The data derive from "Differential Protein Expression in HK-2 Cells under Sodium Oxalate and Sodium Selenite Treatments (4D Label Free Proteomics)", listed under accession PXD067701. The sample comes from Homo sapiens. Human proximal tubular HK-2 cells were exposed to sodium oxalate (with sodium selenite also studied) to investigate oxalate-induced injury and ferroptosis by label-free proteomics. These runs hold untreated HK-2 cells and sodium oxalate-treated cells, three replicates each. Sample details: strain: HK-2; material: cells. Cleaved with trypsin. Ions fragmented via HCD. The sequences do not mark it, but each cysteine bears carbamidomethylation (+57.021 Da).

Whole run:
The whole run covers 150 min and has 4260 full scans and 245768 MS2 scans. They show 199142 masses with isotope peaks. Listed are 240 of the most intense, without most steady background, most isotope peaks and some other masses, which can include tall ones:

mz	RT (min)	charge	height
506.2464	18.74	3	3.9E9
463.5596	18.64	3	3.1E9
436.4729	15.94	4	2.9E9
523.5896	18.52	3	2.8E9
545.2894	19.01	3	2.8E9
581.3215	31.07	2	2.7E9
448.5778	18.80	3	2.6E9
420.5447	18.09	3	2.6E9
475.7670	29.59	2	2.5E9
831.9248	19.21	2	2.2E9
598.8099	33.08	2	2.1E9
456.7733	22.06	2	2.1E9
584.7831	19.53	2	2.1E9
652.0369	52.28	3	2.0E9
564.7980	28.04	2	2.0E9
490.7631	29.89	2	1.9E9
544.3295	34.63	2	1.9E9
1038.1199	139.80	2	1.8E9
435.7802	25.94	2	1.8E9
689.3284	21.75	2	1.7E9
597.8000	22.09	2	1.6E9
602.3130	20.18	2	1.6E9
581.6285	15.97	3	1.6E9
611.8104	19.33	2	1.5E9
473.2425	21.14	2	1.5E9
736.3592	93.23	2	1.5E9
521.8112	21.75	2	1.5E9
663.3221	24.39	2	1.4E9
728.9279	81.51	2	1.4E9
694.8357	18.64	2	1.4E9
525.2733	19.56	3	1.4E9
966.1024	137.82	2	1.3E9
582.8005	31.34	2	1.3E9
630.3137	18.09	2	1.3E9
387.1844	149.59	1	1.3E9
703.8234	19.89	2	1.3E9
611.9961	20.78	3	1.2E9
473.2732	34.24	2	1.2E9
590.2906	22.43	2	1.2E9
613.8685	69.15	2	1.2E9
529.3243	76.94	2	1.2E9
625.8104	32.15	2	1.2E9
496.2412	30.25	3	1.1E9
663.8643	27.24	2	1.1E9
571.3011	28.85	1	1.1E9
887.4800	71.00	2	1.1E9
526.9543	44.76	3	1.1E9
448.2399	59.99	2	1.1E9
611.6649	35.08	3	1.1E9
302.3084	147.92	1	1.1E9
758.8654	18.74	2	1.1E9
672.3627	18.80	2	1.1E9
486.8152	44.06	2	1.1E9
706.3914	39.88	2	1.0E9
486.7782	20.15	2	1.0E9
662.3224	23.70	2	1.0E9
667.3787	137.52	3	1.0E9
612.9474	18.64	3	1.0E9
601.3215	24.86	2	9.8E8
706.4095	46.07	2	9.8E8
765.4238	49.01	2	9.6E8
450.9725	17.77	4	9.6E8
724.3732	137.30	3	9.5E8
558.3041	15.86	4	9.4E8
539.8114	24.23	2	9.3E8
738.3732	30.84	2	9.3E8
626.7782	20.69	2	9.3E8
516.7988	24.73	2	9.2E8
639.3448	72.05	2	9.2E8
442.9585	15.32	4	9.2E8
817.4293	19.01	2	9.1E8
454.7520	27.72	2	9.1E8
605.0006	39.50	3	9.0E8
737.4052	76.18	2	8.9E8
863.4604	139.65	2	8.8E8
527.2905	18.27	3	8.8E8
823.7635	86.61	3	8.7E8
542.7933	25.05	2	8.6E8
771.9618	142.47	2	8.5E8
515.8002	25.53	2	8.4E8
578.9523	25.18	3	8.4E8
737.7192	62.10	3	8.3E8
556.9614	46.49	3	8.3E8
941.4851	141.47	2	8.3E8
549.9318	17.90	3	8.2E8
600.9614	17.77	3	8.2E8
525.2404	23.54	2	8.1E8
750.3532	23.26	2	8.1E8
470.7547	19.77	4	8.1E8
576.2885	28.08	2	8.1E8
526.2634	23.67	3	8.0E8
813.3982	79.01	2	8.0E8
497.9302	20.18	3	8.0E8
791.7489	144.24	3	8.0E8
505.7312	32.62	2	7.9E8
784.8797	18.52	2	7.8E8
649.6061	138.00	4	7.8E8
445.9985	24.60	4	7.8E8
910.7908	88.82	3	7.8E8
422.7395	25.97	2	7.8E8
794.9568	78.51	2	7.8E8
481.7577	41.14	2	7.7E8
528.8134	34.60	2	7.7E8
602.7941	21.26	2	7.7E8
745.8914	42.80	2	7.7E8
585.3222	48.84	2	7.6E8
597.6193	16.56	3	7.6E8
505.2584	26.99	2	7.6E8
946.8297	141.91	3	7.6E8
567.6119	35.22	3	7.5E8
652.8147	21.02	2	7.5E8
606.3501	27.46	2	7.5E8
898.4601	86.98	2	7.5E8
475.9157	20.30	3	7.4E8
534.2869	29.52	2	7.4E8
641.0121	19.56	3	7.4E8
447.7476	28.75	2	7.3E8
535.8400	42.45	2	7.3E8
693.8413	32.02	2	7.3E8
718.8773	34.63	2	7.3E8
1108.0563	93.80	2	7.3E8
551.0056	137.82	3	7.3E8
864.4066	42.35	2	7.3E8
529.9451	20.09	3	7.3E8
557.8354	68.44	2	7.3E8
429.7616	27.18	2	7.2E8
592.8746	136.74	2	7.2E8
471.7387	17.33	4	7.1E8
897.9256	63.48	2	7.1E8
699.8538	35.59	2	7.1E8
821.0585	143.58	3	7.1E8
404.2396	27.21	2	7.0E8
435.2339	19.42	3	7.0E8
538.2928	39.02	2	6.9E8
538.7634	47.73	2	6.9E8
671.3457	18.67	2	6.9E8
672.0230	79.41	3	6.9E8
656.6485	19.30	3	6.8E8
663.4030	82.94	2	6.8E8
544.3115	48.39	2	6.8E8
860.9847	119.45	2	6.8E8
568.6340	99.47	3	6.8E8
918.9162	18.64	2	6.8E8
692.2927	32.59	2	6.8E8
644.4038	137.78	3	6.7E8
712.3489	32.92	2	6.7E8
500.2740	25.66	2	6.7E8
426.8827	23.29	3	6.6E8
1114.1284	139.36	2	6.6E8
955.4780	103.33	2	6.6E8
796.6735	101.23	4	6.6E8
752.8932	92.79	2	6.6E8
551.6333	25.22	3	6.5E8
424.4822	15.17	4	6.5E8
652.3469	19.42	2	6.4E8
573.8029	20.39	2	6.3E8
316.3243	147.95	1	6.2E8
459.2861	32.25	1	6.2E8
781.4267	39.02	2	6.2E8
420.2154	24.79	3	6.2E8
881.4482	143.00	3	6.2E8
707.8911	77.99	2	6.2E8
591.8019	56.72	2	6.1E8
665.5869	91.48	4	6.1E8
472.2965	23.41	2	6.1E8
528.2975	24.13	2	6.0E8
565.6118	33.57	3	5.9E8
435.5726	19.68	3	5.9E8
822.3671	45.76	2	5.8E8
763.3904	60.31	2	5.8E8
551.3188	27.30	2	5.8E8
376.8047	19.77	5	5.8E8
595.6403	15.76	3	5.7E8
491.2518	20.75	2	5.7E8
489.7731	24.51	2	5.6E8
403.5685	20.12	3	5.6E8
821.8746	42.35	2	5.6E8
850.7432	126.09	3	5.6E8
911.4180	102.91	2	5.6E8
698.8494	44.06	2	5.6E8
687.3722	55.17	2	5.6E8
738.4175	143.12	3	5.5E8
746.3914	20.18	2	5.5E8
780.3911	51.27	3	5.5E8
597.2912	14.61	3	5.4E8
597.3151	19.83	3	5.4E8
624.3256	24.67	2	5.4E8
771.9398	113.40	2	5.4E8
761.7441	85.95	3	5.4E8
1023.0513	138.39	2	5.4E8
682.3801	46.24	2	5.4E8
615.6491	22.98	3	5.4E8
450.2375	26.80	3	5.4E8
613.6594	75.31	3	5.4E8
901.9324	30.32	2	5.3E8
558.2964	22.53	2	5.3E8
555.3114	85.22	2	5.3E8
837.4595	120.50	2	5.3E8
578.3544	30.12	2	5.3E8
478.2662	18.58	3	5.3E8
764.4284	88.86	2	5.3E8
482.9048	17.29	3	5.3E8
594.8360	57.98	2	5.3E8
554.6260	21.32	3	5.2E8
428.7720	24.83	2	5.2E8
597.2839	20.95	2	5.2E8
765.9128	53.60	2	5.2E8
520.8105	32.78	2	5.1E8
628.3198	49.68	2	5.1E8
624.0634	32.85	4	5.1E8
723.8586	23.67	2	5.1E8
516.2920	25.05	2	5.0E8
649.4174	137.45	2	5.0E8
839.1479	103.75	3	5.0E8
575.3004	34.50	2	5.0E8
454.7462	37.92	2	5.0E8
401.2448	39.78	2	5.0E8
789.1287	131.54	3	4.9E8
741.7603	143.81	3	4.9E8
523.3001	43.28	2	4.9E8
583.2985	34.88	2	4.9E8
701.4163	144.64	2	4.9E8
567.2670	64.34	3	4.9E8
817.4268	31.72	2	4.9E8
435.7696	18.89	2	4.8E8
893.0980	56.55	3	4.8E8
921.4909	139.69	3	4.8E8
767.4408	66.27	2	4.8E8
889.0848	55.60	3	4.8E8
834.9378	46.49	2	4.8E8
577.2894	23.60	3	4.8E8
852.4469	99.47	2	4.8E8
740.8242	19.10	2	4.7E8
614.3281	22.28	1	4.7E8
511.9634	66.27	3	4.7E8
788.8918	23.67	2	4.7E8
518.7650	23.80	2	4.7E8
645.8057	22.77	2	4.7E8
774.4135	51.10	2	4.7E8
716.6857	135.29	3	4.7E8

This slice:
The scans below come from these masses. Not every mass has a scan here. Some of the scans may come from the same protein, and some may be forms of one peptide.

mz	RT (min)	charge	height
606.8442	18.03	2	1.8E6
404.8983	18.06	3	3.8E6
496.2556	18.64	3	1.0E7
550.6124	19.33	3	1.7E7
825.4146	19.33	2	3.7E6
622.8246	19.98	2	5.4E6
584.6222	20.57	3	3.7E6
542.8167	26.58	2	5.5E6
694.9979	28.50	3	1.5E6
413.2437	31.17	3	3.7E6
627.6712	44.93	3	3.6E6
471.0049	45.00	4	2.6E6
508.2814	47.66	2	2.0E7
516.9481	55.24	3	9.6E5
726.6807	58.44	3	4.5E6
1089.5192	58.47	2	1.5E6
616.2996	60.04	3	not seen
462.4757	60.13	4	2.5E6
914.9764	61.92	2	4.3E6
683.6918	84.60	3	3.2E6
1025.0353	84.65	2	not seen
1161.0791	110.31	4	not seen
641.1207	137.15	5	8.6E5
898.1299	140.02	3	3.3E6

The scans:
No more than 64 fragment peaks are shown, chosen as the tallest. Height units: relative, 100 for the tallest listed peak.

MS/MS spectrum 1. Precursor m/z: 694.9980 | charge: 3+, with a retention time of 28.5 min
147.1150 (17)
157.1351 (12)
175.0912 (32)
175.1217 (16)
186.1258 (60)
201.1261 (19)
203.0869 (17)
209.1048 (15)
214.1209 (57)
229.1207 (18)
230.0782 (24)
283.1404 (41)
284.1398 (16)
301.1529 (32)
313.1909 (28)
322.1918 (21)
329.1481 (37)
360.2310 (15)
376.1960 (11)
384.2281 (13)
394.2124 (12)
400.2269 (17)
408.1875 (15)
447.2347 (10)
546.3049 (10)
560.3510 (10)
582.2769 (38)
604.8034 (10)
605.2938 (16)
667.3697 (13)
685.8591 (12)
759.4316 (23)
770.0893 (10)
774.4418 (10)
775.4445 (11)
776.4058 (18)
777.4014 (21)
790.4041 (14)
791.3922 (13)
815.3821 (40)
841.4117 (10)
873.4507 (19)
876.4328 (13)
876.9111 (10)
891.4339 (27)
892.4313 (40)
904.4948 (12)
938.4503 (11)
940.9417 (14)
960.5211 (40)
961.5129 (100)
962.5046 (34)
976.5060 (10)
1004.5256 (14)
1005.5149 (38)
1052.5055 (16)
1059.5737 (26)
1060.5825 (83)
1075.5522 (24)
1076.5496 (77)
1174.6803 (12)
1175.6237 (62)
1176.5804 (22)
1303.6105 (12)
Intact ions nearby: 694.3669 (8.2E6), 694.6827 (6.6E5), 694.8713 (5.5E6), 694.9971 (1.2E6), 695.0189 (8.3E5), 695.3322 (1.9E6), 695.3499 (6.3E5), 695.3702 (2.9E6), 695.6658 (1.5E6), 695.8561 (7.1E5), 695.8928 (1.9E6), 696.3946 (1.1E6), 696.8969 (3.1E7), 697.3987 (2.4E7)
Hits:
1. AMEATYINHNFSQQCLR [strong]
Protein: Eukaryotic translation initiation factor 3 subunit D (EIF3D, O15371)
Fragment matches: {"a2+": 175.09, "y1+": 175.12, "b2+": 203.09, "y6+": 791.39, "y14++": 876.43, "y7+": 938.45, "y15++": 940.94, "y8+": 1052.51, "y10+": 1303.61}

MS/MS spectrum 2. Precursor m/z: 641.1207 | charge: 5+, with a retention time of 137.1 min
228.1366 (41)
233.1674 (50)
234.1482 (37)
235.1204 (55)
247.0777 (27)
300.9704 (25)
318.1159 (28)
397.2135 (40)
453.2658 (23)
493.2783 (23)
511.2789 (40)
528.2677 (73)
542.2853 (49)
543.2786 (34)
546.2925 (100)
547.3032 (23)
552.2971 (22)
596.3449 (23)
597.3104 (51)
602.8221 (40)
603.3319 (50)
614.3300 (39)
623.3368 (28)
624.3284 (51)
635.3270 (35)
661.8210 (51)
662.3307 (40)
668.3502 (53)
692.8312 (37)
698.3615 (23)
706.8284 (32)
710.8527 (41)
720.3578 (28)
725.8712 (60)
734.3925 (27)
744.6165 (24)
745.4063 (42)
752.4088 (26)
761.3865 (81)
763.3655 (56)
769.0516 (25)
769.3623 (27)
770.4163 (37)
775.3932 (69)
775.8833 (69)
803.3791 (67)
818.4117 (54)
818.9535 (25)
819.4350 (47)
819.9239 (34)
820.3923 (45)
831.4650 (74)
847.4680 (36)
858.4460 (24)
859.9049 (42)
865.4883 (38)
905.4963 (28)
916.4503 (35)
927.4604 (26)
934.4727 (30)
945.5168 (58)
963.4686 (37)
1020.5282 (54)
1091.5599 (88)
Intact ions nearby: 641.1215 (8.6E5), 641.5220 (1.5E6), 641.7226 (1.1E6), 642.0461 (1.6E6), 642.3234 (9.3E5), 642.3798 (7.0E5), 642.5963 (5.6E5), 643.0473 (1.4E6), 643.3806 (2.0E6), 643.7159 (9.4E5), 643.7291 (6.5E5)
Hits:
1. NIPHAFITHFNQEMADMIADSLKDDLSK [strong]
Protein: Lipid droplet-associated hydrolase (LDAH, Q9H6V9)
Fragment matches: {"b2+": 228.14, "y2+": 234.15, "MAD internal": 318.12, "b7++": 397.21, "y10++": 546.29, "y11++": 602.82, "b6-H2O+": 662.33, "y12++": 668.35, "b12++": 710.85, "y13++": 725.87, "y14++": 761.39, "b13++": 775.39, "y8+": 905.50, "y9+": 1020.53, "y10+": 1091.56}

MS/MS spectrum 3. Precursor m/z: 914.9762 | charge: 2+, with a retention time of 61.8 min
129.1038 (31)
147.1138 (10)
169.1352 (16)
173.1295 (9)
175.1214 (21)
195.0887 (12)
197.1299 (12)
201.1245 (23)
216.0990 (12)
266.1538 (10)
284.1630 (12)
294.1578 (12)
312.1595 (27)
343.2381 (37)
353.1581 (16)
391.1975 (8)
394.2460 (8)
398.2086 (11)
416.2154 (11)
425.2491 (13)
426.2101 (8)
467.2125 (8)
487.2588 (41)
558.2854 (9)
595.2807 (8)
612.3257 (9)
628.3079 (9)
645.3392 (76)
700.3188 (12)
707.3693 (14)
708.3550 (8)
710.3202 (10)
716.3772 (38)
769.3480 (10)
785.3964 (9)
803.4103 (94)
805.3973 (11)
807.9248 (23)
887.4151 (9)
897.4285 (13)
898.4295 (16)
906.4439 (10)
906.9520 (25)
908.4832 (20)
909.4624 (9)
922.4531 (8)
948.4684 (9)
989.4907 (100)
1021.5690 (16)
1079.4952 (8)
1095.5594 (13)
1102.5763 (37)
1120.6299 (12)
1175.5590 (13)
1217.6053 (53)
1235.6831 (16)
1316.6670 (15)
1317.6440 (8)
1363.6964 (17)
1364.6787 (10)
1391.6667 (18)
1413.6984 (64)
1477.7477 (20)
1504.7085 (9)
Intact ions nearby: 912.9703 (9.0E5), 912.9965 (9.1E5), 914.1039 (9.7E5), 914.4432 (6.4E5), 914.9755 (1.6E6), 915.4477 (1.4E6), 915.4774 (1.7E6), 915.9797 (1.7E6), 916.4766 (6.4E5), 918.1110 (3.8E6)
Hits:
1. VTTNPVDLWSAPSSQAR [very strong]
Protein: NPC intracellular cholesterol transporter 1 (NPC1, O15118)
Fragment matches: {"PV-CO internal": 169.14, "a2+": 173.13, "y1+": 175.12, "PV internal": 197.13, "b2+": 201.12, "TN internal": 216.10, "b3-H2O+": 284.16, "PVD internal": 312.16, "b4-H2O+": 398.21, "b4+": 416.22, "y6-NH3+": 628.31, "y6+": 645.34, "y13++": 707.37, "y7+": 716.38, "y8-H2O+": 785.40, "y8+": 803.41, "y9+": 989.49, "b10-H2O+": 1095.56, "y10+": 1102.58, "y11+": 1217.61, "y12+": 1316.67}

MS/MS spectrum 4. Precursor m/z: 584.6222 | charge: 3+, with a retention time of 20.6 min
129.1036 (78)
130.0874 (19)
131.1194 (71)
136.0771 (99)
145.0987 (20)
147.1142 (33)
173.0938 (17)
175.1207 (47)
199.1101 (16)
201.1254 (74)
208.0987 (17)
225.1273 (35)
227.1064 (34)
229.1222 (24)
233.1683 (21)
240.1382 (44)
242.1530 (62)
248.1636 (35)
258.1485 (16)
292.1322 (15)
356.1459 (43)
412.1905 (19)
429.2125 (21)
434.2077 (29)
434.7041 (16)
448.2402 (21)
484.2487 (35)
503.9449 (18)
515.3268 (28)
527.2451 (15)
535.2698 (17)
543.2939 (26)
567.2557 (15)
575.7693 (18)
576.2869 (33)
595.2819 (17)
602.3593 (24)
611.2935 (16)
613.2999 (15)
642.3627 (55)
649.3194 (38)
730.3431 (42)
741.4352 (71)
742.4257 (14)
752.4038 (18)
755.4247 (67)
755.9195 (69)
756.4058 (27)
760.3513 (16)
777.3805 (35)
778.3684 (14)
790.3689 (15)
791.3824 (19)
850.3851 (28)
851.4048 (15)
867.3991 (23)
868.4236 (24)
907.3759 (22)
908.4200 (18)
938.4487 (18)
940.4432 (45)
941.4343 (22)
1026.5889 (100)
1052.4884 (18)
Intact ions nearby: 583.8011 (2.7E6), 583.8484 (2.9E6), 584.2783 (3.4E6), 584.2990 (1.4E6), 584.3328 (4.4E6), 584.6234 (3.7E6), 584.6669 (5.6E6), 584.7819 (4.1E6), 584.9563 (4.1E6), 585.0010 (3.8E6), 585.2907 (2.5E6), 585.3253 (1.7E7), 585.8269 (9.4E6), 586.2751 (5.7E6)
Relative to scan 1, the neutral mass is about 331.13 Da lighter. Shared peaks include scan 1's y1+, y6+, y7+ and y8+.
Hits:
1. ATYINHNFSQQCLR [strong]
Protein: Eukaryotic translation initiation factor 3 subunit D (EIF3D, O15371)
Fragment matches: {"immonium Y": 136.08, "a2+": 145.10, "b2+": 173.09, "y1+": 175.12, "y3+": 448.24, "y4+": 576.29, "y9++": 595.28, "y12++": 790.37, "y6+": 791.38, "y7+": 938.45, "y8+": 1052.49}

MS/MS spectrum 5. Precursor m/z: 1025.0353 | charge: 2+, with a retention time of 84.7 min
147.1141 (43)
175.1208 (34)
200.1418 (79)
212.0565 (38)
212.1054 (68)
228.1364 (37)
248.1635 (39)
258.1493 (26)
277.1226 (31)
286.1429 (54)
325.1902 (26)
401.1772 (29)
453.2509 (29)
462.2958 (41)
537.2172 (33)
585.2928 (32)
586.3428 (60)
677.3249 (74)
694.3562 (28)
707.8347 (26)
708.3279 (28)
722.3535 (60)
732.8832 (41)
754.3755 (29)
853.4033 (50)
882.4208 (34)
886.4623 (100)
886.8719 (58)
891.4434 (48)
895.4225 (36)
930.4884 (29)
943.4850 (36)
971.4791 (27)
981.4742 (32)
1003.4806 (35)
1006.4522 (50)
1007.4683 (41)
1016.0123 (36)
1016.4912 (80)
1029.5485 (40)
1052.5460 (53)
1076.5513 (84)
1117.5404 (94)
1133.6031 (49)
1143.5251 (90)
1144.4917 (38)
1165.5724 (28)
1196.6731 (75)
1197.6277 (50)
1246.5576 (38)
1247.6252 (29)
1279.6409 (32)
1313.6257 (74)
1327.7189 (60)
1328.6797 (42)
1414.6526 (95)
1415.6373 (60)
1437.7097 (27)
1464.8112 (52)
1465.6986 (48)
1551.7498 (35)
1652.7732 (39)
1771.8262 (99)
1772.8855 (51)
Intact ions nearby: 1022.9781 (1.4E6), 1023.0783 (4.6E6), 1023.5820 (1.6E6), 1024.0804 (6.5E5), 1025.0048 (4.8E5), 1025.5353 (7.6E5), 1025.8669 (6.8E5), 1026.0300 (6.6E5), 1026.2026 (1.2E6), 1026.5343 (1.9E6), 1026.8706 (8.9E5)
Hits:
1. AEEALAHMGSSVFSGITLTK [strong]
Protein: NPC intracellular cholesterol transporter 1 (NPC1, O15118)
Fragment matches: {"y1+": 147.11, "y2+": 248.16, "b4+": 401.18, "y4+": 462.30, "b6+": 585.29, "a7+": 694.36, "b7+": 722.35, "y14++": 732.88, "b8+": 853.40, "parent-H2O++": 1016.01, "y12+": 1196.67, "y13+": 1327.72}

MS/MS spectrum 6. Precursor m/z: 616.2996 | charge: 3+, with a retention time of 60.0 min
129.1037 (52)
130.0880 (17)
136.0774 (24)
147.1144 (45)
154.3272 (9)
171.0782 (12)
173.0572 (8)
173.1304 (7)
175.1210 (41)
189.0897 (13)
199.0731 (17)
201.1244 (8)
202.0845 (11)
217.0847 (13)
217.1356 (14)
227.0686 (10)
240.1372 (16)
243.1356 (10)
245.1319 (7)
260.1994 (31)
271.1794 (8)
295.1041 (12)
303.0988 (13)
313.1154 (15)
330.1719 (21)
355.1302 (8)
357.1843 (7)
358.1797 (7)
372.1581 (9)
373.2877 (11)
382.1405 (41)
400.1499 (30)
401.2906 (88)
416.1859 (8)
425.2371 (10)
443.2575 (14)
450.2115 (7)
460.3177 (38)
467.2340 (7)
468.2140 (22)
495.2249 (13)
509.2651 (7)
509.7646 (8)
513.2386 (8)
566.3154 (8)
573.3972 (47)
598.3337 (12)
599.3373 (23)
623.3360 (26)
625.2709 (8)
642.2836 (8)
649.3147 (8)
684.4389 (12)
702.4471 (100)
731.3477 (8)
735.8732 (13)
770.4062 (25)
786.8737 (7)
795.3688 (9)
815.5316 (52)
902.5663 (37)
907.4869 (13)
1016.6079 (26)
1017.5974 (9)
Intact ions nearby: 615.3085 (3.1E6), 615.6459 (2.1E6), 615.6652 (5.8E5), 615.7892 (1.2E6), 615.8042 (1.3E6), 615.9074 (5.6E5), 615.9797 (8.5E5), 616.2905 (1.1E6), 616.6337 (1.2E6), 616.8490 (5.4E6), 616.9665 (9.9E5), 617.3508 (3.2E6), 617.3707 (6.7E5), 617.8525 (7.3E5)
Hits:
1. EKEYFDQHFGPFFR [strong]
Protein: NPC intracellular cholesterol transporter 1 (NPC1, O15118)
Fragment matches: {"immonium Y": 136.08, "y1+": 175.12, "b2-H2O+": 240.14, "y4+": 566.32, "y5+": 623.34, "y10++": 649.31, "y6+": 770.41, "y12++": 795.37}

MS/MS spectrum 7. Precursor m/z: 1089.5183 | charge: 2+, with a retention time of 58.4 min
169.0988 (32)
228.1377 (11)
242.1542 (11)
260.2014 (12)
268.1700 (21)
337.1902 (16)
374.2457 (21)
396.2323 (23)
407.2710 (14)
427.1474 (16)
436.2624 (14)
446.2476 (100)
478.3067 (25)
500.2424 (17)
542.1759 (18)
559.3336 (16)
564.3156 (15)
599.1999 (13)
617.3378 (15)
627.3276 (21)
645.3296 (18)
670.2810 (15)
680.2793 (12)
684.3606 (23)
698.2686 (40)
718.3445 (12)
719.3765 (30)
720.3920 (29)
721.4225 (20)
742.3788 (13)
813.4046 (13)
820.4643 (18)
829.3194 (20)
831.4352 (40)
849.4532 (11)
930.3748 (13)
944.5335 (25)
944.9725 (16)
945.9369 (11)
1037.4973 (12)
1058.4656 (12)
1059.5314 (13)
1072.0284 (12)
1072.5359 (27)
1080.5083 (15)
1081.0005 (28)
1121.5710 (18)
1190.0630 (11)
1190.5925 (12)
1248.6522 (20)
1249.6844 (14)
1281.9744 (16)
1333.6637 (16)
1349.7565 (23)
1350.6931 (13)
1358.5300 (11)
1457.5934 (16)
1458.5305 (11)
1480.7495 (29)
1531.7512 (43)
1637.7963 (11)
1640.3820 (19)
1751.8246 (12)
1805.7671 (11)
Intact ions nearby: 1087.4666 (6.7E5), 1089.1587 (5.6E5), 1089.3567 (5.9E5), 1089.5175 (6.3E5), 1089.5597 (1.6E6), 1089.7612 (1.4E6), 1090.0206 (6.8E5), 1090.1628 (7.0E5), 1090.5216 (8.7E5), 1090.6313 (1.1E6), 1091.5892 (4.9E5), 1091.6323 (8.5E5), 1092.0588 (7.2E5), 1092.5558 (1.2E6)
Hits:
1. CEHDGVMTGANGEVSFINIK [strong]
Protein: Eukaryotic translation initiation factor 3 subunit D (EIF3D, O15371)
Fragment matches: {"y2+": 260.20, "y3+": 374.25, "b3+": 427.15, "b4+": 542.18, "b5+": 599.20, "b6+": 698.27, "y6+": 721.42, "b7+": 829.32, "b8+": 930.37, "y18++": 944.97, "parent-H2O++": 1080.51, "parent-NH3++": 1081.00, "y12+": 1248.65, "b13+": 1358.53, "b14+": 1457.59, "y14+": 1480.75}

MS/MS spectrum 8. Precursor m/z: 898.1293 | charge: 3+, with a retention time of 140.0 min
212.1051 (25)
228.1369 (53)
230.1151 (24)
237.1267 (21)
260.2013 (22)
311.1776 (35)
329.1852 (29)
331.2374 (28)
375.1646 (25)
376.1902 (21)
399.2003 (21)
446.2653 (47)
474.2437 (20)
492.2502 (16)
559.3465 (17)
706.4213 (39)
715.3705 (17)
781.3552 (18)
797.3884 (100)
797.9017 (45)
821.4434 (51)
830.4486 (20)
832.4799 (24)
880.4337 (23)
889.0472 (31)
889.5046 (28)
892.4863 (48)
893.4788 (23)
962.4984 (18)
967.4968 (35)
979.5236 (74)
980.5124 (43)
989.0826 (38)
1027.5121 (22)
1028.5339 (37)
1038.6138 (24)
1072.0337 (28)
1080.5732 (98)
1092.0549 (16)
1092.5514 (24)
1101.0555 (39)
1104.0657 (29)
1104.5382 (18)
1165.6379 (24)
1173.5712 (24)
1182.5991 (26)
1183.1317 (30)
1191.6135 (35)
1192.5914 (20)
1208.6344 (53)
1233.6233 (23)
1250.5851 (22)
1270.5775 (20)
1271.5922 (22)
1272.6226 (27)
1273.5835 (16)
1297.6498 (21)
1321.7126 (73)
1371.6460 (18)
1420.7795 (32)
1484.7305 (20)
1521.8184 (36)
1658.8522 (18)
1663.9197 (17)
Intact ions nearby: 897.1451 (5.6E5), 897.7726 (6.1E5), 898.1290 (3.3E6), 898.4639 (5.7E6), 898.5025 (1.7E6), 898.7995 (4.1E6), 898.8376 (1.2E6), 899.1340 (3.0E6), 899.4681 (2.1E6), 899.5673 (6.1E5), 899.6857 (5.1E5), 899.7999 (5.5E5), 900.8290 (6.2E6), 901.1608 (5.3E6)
Hits:
1. VGATYFMTYHTVLQTSADFIDALK [very strong]
Protein: NPC intracellular cholesterol transporter 1 (NPC1, O15118)
Fragment matches: {"QT-H2O internal": 212.11, "b3+": 228.14, "QT internal": 230.12, "y2+": 260.20, "b4-H2O+": 311.18, "b4+": 329.19, "y3+": 331.24, "DFI internal": 376.19, "y4+": 446.27, "b5-H2O+": 474.24, "b5+": 492.25, "y5+": 559.35, "y6+": 706.42, "b14-H2O++": 797.90, "y7+": 821.44, "y8+": 892.49, "y9-NH3+": 962.50, "y9+": 979.52, "y18++": 1027.51, "y10+": 1080.57, "y19-H2O++": 1092.05, "y19-NH3++": 1092.55, "y19++": 1101.06, "y20-H2O++": 1173.57, "y20++": 1182.60, "y11-NH3+": 1191.61, "y11+": 1208.63, "y12+": 1321.71, "b12+": 1371.65, "y13+": 1420.78, "b13+": 1484.73, "y14+": 1521.82, "y15+": 1658.85}

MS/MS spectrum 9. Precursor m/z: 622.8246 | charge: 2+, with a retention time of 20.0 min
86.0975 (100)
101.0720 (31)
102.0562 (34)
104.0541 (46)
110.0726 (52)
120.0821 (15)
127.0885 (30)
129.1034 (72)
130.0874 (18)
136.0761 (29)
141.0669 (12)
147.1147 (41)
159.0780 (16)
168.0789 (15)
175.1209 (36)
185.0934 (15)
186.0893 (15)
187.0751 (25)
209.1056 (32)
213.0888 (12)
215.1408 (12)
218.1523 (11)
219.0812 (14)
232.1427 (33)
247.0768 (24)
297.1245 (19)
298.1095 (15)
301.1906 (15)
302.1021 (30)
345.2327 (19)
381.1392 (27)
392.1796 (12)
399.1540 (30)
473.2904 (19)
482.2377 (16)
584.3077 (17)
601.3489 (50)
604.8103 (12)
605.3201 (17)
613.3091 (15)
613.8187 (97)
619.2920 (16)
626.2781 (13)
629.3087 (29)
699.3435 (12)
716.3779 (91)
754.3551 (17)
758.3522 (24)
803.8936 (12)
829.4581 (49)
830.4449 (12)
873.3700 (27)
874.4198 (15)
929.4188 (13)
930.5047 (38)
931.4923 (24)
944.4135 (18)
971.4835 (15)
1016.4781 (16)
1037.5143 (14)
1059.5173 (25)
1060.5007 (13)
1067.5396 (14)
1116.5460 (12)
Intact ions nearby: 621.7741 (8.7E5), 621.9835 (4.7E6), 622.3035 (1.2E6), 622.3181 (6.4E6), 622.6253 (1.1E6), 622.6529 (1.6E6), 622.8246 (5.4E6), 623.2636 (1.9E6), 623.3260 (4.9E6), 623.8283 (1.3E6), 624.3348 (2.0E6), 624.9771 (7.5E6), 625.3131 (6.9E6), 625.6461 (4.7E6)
Hits:
1. QGETLDQQLGR [very strong]
Protein: NPC intracellular cholesterol transporter 1 (NPC1, O15118)
Fragment matches: {"immonium L/I": 86.10, "a1+": 101.07, "immonium E": 102.06, "GE-CO internal": 159.08, "b2-H2O+": 168.08, "y1+": 175.12, "b2+": 186.09, "GE internal": 187.08, "TL internal": 215.14, "y2+": 232.14, "b3-H2O+": 297.12, "b3-NH3+": 298.11, "y3+": 345.23, "b4-NH3+": 399.15, "y4+": 473.29, "y5+": 601.35, "parent-H2O++": 613.82, "b6-H2O+": 626.28, "y6-NH3+": 699.34, "y6+": 716.38, "b7-H2O+": 754.36, "y7+": 829.46, "y8+": 930.50}

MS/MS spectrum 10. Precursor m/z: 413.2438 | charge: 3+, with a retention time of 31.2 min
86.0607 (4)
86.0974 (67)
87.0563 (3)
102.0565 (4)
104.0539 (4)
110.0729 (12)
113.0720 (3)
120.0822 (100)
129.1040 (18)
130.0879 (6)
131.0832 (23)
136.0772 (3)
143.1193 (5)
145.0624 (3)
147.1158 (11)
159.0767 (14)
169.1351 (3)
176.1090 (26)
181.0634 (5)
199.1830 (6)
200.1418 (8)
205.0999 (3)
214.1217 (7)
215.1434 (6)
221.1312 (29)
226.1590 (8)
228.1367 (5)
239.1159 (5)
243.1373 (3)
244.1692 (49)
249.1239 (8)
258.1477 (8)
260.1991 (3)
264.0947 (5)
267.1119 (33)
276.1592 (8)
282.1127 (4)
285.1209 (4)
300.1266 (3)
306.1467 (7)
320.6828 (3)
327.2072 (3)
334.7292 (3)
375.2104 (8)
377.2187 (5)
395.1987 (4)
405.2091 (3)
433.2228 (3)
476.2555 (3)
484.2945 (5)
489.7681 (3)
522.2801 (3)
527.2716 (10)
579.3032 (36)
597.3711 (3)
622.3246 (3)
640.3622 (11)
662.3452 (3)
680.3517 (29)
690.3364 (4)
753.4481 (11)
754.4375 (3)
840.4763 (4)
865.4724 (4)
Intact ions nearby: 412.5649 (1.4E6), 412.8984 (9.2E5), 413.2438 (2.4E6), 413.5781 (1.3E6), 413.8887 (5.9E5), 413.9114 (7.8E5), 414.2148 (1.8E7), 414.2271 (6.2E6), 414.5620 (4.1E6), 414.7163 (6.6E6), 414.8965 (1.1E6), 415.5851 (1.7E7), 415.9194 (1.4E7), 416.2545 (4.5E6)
Hits:
1. SAVNILLGHGTR [very weak]
Protein: NPC intracellular cholesterol transporter 1 (NPC1, O15118), if the peptide is right
Fragment matches: {"immonium L/I": 86.10, "immonium N": 87.06, "immonium H": 110.07, "a2+": 131.08, "b2+": 159.08, "b3+": 258.15, "y6++": 320.68, "VNI internal": 327.21, "y7++": 377.22, "y5+": 527.27, "y6+": 640.36, "y7+": 753.45}

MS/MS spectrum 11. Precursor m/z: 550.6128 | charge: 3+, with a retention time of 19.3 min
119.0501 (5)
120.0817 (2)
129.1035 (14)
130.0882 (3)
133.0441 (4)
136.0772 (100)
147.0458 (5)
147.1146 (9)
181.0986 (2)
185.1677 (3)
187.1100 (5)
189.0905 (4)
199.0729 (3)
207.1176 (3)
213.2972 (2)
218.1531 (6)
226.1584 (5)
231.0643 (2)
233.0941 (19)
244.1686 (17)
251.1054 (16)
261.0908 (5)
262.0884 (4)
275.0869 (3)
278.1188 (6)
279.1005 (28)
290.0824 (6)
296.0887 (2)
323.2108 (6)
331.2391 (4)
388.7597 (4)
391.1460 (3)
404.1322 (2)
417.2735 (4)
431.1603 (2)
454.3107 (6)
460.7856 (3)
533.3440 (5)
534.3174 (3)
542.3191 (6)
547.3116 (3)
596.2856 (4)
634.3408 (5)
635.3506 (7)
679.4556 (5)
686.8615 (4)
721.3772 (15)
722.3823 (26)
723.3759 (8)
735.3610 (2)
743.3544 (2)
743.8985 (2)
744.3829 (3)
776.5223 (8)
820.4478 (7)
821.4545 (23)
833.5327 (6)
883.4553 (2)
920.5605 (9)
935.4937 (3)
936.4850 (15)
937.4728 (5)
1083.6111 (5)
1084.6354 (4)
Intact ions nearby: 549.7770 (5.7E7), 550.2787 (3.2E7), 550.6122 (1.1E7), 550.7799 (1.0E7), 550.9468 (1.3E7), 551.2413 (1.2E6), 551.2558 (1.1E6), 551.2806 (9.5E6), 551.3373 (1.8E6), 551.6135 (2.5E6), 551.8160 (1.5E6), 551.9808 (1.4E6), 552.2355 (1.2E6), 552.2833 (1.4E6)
Hits:
1. YNCEYSGPPKPLPK [very strong]
Protein: NPC intracellular cholesterol transporter 1 (NPC1, O15118)
Fragment matches: {"y1-H2O+": 129.10, "y1-NH3+": 130.09, "immonium C(cam)": 133.04, "immonium Y": 136.08, "y1+": 147.11, "y2-H2O+": 226.16, "y2+": 244.17, "b2-NH3+": 261.09, "b2+": 278.12, "PPK internal": 323.21, "y7++": 388.76, "y8++": 417.27, "y4+": 454.31, "y9++": 460.79, "y10++": 542.32, "y6+": 679.46, "y12++": 686.86, "y13-NH3++": 735.36, "b13-H2O++": 743.35, "y7+": 776.52, "y8+": 833.53, "y9+": 920.56, "y10+": 1083.61}

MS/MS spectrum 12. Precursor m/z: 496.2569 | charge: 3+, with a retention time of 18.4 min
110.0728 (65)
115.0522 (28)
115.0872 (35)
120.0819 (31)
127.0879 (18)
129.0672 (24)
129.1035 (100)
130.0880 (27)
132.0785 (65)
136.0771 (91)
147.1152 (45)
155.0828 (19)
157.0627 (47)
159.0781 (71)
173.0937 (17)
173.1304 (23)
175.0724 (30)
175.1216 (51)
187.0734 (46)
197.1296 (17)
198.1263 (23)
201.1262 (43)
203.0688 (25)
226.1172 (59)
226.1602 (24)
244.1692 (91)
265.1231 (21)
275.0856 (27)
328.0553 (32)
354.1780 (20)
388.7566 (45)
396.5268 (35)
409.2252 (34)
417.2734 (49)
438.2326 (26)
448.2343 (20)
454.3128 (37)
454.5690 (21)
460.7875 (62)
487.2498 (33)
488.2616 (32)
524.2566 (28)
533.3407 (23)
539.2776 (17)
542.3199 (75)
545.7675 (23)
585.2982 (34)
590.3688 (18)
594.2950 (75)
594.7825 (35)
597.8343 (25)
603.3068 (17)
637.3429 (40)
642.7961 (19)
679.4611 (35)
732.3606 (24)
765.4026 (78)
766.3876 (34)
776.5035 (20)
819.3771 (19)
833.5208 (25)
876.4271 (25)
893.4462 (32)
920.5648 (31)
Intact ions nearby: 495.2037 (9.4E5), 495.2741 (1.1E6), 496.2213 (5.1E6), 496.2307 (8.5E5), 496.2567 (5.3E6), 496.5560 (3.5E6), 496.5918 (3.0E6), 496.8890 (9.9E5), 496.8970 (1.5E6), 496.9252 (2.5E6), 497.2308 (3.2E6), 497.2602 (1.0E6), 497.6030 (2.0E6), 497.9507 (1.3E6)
Against scan 11, this peptide measures about 163.07 Da lighter. The peaks in common include scan 11's y4+, y6+, y7++, y8+, y8++, y9+, y9++ and y10++.
Hits:
1. NCEYSGPPKPLPK [very strong]
Protein: NPC intracellular cholesterol transporter 1 (NPC1, O15118)
Fragment matches: {"y1-H2O+": 129.10, "y1-NH3+": 130.09, "immonium Y": 136.08, "y1+": 147.12, "y2+": 244.17, "b2+": 275.09, "y7++": 388.76, "y8++": 417.27, "y4+": 454.31, "y9++": 460.79, "y10++": 542.32, "y11-H2O++": 597.83, "y6+": 679.46, "y7+": 776.50, "y8+": 833.52, "y9+": 920.56}

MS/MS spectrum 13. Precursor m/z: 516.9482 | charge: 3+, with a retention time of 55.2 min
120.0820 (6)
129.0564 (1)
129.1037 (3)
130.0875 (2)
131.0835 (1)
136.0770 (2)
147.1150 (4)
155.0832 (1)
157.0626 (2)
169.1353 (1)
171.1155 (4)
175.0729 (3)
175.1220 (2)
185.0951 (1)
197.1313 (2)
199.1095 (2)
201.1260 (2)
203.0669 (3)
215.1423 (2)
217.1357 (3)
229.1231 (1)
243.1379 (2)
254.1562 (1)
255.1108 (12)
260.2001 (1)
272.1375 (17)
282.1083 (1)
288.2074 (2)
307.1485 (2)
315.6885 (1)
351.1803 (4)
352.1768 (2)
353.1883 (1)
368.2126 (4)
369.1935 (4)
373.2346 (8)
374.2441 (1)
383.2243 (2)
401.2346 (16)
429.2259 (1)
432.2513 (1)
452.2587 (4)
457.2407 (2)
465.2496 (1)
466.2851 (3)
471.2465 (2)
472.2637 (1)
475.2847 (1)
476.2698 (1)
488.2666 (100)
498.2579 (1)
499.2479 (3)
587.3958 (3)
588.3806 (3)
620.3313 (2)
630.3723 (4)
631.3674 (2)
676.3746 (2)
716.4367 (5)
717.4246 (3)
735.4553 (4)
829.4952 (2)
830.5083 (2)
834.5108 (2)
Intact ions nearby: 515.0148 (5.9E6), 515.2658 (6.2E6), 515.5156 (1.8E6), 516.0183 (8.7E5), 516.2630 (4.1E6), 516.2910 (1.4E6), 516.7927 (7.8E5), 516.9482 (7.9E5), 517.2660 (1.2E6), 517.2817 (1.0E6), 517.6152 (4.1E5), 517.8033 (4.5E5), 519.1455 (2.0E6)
Hits:
1. TPPGVPAPSDPLLCK [strong]
Protein: RNA-binding motif, single-stranded-interacting protein 2 (RBMS2, Q15434)
Fragment matches: {"y1-H2O+": 129.10, "y1-NH3+": 130.09, "y1+": 147.12, "a2+": 171.12, "b2+": 199.11, "y2+": 307.15, "y5++": 315.69, "b4+": 353.19, "b5+": 452.26, "y8++": 465.25, "y5+": 630.37}

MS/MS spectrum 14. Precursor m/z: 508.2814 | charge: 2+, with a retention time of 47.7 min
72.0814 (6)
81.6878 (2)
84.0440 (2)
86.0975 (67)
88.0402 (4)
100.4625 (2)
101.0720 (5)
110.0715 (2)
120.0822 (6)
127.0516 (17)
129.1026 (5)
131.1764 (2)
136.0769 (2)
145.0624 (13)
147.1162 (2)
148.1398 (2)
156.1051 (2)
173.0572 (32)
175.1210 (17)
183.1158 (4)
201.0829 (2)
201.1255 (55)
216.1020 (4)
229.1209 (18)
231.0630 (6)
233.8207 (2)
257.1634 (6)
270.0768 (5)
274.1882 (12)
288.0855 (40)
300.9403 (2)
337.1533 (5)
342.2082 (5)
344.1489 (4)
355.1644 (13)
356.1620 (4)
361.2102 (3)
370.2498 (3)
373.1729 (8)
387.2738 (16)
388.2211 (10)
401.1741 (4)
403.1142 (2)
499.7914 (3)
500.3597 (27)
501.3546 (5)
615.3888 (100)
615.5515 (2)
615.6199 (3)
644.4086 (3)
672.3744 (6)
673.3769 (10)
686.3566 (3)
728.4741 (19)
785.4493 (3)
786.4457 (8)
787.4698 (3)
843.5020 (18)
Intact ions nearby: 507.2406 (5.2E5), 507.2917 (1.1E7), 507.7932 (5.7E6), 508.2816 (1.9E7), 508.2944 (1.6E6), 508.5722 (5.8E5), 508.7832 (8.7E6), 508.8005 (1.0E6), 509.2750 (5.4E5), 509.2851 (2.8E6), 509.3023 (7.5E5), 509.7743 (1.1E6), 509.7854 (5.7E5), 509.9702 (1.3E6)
Hits:
1. GDDIDLIVR [very strong]
Protein: Eukaryotic translation initiation factor 3 subunit D (EIF3D, O15371)
Fragment matches: {"immonium V": 72.08, "immonium L/I": 86.10, "immonium D": 88.04, "a2+": 145.06, "b2+": 173.06, "y1+": 175.12, "DI-CO internal": 201.13, "DI internal": 229.12, "DD internal": 231.06, "y2-NH3+": 257.16, "b3-H2O+": 270.08, "y2+": 274.19, "b3+": 288.09, "IDL internal": 342.21, "DDI internal": 344.15, "y3-NH3+": 370.25, "a4+": 373.17, "y3+": 387.27, "b4+": 401.17, "y4+": 500.36, "y5+": 615.39, "y6+": 728.47, "y7+": 843.50}

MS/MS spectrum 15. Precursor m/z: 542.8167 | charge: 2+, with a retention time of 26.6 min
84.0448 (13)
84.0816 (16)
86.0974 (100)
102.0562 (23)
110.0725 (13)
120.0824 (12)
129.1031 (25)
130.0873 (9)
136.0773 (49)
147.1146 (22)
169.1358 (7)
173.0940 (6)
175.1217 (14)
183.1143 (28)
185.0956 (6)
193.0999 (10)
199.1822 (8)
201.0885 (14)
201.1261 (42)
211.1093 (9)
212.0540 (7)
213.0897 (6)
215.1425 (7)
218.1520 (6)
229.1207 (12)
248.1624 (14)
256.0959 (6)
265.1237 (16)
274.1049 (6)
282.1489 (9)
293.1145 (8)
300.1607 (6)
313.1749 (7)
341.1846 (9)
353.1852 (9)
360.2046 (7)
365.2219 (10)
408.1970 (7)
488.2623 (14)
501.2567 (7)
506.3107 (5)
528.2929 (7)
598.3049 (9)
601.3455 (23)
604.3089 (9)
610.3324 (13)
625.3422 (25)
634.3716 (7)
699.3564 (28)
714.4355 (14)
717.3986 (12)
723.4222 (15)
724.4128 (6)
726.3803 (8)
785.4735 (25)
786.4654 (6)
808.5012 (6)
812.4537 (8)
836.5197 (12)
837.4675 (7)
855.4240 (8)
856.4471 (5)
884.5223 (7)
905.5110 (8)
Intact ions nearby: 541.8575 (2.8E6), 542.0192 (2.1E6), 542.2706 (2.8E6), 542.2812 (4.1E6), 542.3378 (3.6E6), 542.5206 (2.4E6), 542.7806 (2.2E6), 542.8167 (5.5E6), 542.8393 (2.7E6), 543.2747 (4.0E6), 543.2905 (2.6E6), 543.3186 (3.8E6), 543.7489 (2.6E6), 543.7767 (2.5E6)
Hits:
1. EAVALLQGQR [very strong]
Protein: Adapter molecule crk (CRK, P46108)
Fragment matches: {"immonium E-H2O": 84.04, "immonium L/I": 86.10, "a1+": 102.06, "a2+": 173.09, "y1+": 175.12, "b2+": 201.09, "b3-H2O+": 282.15, "b3+": 300.16, "b4-H2O+": 353.19, "y3+": 360.20, "y4+": 488.26, "y5+": 601.35, "y6+": 714.44, "y7+": 785.47, "y8+": 884.52}

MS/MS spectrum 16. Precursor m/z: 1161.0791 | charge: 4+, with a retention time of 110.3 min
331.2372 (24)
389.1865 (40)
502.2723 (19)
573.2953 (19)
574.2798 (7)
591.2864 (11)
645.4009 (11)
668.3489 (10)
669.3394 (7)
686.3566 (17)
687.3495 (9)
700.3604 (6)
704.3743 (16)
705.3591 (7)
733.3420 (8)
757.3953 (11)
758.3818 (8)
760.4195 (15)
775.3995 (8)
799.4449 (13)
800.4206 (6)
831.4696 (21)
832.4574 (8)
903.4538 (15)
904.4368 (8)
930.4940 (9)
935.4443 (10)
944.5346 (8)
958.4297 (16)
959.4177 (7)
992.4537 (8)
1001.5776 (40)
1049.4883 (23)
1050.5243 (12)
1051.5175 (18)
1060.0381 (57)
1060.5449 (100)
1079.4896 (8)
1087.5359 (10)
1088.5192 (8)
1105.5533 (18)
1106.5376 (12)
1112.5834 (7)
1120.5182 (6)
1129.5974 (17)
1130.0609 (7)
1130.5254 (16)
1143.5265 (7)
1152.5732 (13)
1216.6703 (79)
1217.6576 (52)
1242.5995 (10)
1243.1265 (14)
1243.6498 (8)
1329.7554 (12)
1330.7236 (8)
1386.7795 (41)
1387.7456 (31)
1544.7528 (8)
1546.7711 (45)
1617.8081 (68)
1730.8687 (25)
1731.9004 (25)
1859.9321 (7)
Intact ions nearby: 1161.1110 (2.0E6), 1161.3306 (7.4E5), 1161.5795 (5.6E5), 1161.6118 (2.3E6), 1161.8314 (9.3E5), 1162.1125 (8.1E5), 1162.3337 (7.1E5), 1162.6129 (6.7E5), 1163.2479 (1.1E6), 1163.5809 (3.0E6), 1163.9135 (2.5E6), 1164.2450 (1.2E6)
Hits: unidentified

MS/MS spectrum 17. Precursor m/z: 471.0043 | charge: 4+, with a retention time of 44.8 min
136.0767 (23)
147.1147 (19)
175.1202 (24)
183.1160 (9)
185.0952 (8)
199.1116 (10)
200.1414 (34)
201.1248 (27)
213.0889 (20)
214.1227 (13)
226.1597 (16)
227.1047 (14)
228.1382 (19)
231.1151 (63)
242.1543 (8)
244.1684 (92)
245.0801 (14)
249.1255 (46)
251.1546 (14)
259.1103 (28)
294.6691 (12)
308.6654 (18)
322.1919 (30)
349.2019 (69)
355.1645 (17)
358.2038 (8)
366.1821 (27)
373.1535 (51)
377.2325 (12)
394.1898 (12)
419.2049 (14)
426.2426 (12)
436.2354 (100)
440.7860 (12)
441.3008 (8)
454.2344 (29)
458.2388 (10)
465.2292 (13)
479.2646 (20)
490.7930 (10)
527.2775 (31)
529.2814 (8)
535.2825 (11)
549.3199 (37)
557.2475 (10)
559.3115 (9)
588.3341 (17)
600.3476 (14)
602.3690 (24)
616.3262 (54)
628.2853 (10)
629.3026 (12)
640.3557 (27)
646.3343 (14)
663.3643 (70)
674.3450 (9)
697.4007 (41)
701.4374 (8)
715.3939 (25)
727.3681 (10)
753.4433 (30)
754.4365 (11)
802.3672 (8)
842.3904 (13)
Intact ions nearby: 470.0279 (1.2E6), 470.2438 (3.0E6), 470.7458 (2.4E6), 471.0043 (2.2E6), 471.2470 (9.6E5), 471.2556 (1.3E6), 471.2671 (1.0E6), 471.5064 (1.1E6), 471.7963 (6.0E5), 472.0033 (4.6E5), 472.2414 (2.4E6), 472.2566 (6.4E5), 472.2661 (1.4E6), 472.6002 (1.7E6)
Hits:
1. GGHAAYSSAVNILLGHGTR [strong]
Protein: NPC intracellular cholesterol transporter 1 (NPC1, O15118)
Fragment matches: {"immonium Y": 136.08, "y1+": 175.12, "y6+++": 214.12, "y7++": 377.23, "b5+": 394.19, "y9++": 490.79, "y5+": 527.28, "b6+": 557.25, "y6+": 640.36, "y7+": 753.44, "b9+": 802.37}

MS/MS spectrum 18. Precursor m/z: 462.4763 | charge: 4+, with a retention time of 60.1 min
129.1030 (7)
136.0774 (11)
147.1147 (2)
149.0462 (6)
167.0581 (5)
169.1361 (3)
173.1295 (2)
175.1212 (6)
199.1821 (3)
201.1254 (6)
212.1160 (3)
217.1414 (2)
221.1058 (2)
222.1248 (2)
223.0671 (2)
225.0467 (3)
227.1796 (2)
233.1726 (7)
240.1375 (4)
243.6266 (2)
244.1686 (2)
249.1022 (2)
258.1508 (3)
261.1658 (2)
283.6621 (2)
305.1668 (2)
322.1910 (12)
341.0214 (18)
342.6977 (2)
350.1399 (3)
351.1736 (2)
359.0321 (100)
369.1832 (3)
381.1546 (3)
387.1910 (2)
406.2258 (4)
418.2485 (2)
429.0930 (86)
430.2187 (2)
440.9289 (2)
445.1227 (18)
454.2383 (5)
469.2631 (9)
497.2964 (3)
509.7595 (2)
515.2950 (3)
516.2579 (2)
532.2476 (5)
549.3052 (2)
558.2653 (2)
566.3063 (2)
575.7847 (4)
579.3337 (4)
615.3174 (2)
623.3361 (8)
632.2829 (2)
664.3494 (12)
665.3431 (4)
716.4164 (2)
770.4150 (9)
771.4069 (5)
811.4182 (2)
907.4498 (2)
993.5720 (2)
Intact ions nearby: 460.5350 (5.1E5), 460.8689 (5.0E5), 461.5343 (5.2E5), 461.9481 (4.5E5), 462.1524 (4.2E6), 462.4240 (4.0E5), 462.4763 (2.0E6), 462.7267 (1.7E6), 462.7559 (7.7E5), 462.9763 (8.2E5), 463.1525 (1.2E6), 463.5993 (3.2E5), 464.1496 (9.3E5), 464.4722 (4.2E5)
The same neutral mass as scan 6, in a different charge state and at about the same time. Shared peaks include scan 6's y1+, y4+, y5+ and y6+.
Hits:
1. EKEYFDQHFGPFFR [very strong]
Protein: NPC intracellular cholesterol transporter 1 (NPC1, O15118)
Fragment matches: {"immonium Y": 136.08, "y1+": 175.12, "b2-H2O+": 240.14, "b2+": 258.15, "y4++": 283.66, "y2-NH3+": 305.17, "y2+": 322.19, "b3-H2O+": 369.18, "b3+": 387.19, "y7++": 454.24, "y3+": 469.26, "y8-NH3++": 509.76, "b4-H2O+": 532.25, "b13+++": 558.27, "y4+": 566.31, "y9++": 575.78, "y5+": 623.34, "b10-H2O++": 632.28, "y6+": 770.42}

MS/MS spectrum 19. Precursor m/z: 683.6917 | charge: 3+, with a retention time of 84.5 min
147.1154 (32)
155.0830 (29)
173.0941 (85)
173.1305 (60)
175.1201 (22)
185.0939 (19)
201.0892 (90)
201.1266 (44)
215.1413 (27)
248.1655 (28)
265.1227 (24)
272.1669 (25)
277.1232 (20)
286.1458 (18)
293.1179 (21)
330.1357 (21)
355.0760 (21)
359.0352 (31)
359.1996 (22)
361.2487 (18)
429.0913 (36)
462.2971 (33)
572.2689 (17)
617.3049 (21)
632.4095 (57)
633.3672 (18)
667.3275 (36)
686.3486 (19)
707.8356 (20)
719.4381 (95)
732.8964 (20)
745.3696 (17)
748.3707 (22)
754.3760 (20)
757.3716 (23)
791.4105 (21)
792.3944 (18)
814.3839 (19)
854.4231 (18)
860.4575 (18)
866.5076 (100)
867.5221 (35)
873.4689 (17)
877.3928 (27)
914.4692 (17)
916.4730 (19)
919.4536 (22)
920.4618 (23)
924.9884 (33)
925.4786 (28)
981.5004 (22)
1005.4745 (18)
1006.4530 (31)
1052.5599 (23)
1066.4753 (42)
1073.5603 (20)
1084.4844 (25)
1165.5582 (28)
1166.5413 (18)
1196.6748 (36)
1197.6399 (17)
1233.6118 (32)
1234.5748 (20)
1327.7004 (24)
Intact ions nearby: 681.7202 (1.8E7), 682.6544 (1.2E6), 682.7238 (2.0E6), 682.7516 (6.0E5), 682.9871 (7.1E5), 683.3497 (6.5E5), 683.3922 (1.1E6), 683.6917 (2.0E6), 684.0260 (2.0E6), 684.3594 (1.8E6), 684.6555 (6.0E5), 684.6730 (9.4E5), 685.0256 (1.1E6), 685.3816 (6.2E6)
The same neutral mass as scan 5, at another charge and at about the same time. The peaks in common include scan 5's y1+, y2+, y4+, y12+ and y13+.
Hits:
1. AEEALAHMGSSVFSGITLTK [very strong]
Protein: NPC intracellular cholesterol transporter 1 (NPC1, O15118)
Fragment matches: {"y1+": 147.12, "a2+": 173.09, "b2+": 201.09, "y2+": 248.17, "b3+": 330.14, "y3+": 361.25, "y4+": 462.30, "y6+": 632.41, "y7+": 719.44, "y8+": 866.51, "y18-NH3++": 916.47, "y18++": 924.99, "b11-H2O+": 1066.48, "b11+": 1084.48, "y12+": 1196.67, "y13+": 1327.70}

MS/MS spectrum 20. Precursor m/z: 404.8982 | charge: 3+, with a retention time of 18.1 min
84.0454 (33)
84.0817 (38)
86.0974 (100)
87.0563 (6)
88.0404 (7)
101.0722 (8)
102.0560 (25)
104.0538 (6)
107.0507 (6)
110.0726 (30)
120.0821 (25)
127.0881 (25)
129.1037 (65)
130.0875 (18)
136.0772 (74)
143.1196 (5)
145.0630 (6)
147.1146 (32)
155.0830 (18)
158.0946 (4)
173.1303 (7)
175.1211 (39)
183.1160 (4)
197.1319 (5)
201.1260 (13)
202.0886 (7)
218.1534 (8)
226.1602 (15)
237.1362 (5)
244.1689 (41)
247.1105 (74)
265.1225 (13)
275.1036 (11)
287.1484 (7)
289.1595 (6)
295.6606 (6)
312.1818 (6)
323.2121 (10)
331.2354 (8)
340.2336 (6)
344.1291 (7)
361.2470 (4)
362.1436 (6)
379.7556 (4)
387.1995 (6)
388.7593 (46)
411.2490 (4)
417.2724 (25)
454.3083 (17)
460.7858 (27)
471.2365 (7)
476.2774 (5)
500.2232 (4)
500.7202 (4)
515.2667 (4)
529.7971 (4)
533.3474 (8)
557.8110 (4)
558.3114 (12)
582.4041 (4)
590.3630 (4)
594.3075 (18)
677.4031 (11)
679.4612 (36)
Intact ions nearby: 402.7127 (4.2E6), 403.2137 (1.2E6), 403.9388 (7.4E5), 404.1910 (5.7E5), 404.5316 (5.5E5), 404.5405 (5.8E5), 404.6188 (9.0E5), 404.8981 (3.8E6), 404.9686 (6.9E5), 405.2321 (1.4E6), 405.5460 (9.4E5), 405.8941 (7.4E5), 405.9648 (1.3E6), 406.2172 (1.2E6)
Relative to scan 12, the neutral mass is about 274.08 Da lighter. The peaks in common include scan 12's y1+, y2+, y4+, y6+, y7++, y8++ and y9++.
Hits:
1. EYSGPPKPLPK [very strong]
Protein: NPC intracellular cholesterol transporter 1 (NPC1, O15118)
Fragment matches: {"immonium E-H2O": 84.05, "immonium K-NH3": 84.08, "immonium L/I": 86.10, "a1+": 102.06, "GP-CO internal": 127.09, "y1-H2O+": 129.10, "y1-NH3+": 130.09, "immonium Y": 136.08, "SG internal": 145.06, "y1+": 147.11, "GP internal": 155.08, "y2-H2O+": 226.16, "y2+": 244.17, "a2+": 265.12, "b2-H2O+": 275.10, "PPK internal": 323.21, "y6++": 340.23, "b3-H2O+": 362.14, "y7++": 388.76, "y8++": 417.27, "y4+": 454.31, "y9++": 460.79, "y5+": 582.40, "y6+": 679.46}

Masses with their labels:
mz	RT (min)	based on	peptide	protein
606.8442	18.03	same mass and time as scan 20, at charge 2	EYSGPPKPLPK	NPC1
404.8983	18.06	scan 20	EYSGPPKPLPK	NPC1
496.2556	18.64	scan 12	NCEYSGPPKPLPK	NPC1
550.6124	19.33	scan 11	YNCEYSGPPKPLPK	NPC1
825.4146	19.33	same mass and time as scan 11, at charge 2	YNCEYSGPPKPLPK	NPC1
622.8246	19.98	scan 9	QGETLDQQLGR	NPC1
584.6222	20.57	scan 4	ATYINHNFSQQCLR	EIF3D
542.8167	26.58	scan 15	EAVALLQGQR	CRK
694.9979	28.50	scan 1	AMEATYINHNFSQQCLR	EIF3D
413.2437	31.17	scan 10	SAVNILLGHGTR (only a guess)	NPC1, if the peptide is right
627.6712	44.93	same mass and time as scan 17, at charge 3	GGHAAYSSAVNILLGHGTR	NPC1
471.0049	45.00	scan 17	GGHAAYSSAVNILLGHGTR	NPC1
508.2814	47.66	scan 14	GDDIDLIVR	EIF3D
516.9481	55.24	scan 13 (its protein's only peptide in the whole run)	TPPGVPAPSDPLLCK	RBMS2 (rests on one peptide)
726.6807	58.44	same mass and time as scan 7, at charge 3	CEHDGVMTGANGEVSFINIK	EIF3D
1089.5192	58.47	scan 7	CEHDGVMTGANGEVSFINIK	EIF3D
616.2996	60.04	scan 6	EKEYFDQHFGPFFR	NPC1
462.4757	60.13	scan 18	EKEYFDQHFGPFFR	NPC1
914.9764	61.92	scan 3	VTTNPVDLWSAPSSQAR	NPC1
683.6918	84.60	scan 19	AEEALAHMGSSVFSGITLTK	NPC1
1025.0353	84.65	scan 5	AEEALAHMGSSVFSGITLTK	NPC1
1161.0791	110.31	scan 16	unknown	-
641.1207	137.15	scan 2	NIPHAFITHFNQEMADMIADSLKDDLSK	LDAH
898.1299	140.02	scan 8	VGATYFMTYHTVLQTSADFIDALK	NPC1

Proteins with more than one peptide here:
- Scans 1, 4, 7 and 14: 4 peptides of Eukaryotic translation initiation factor 3 subunit D (EIF3D, O15371). These scans cover residues 313-329 and 366-394 of its 548 residues.
- Scans 3, 5, 6, 8, 9, 11, 12, 17, 18, 19 and 20: 9 peptides of NPC intracellular cholesterol transporter 1 (NPC1, O15118). These scans cover residues 40-53, 373-389, 391-404, 716-726, 1014-1056 and 1187-1206 of its 1278 residues. Scan 10 may belong here too.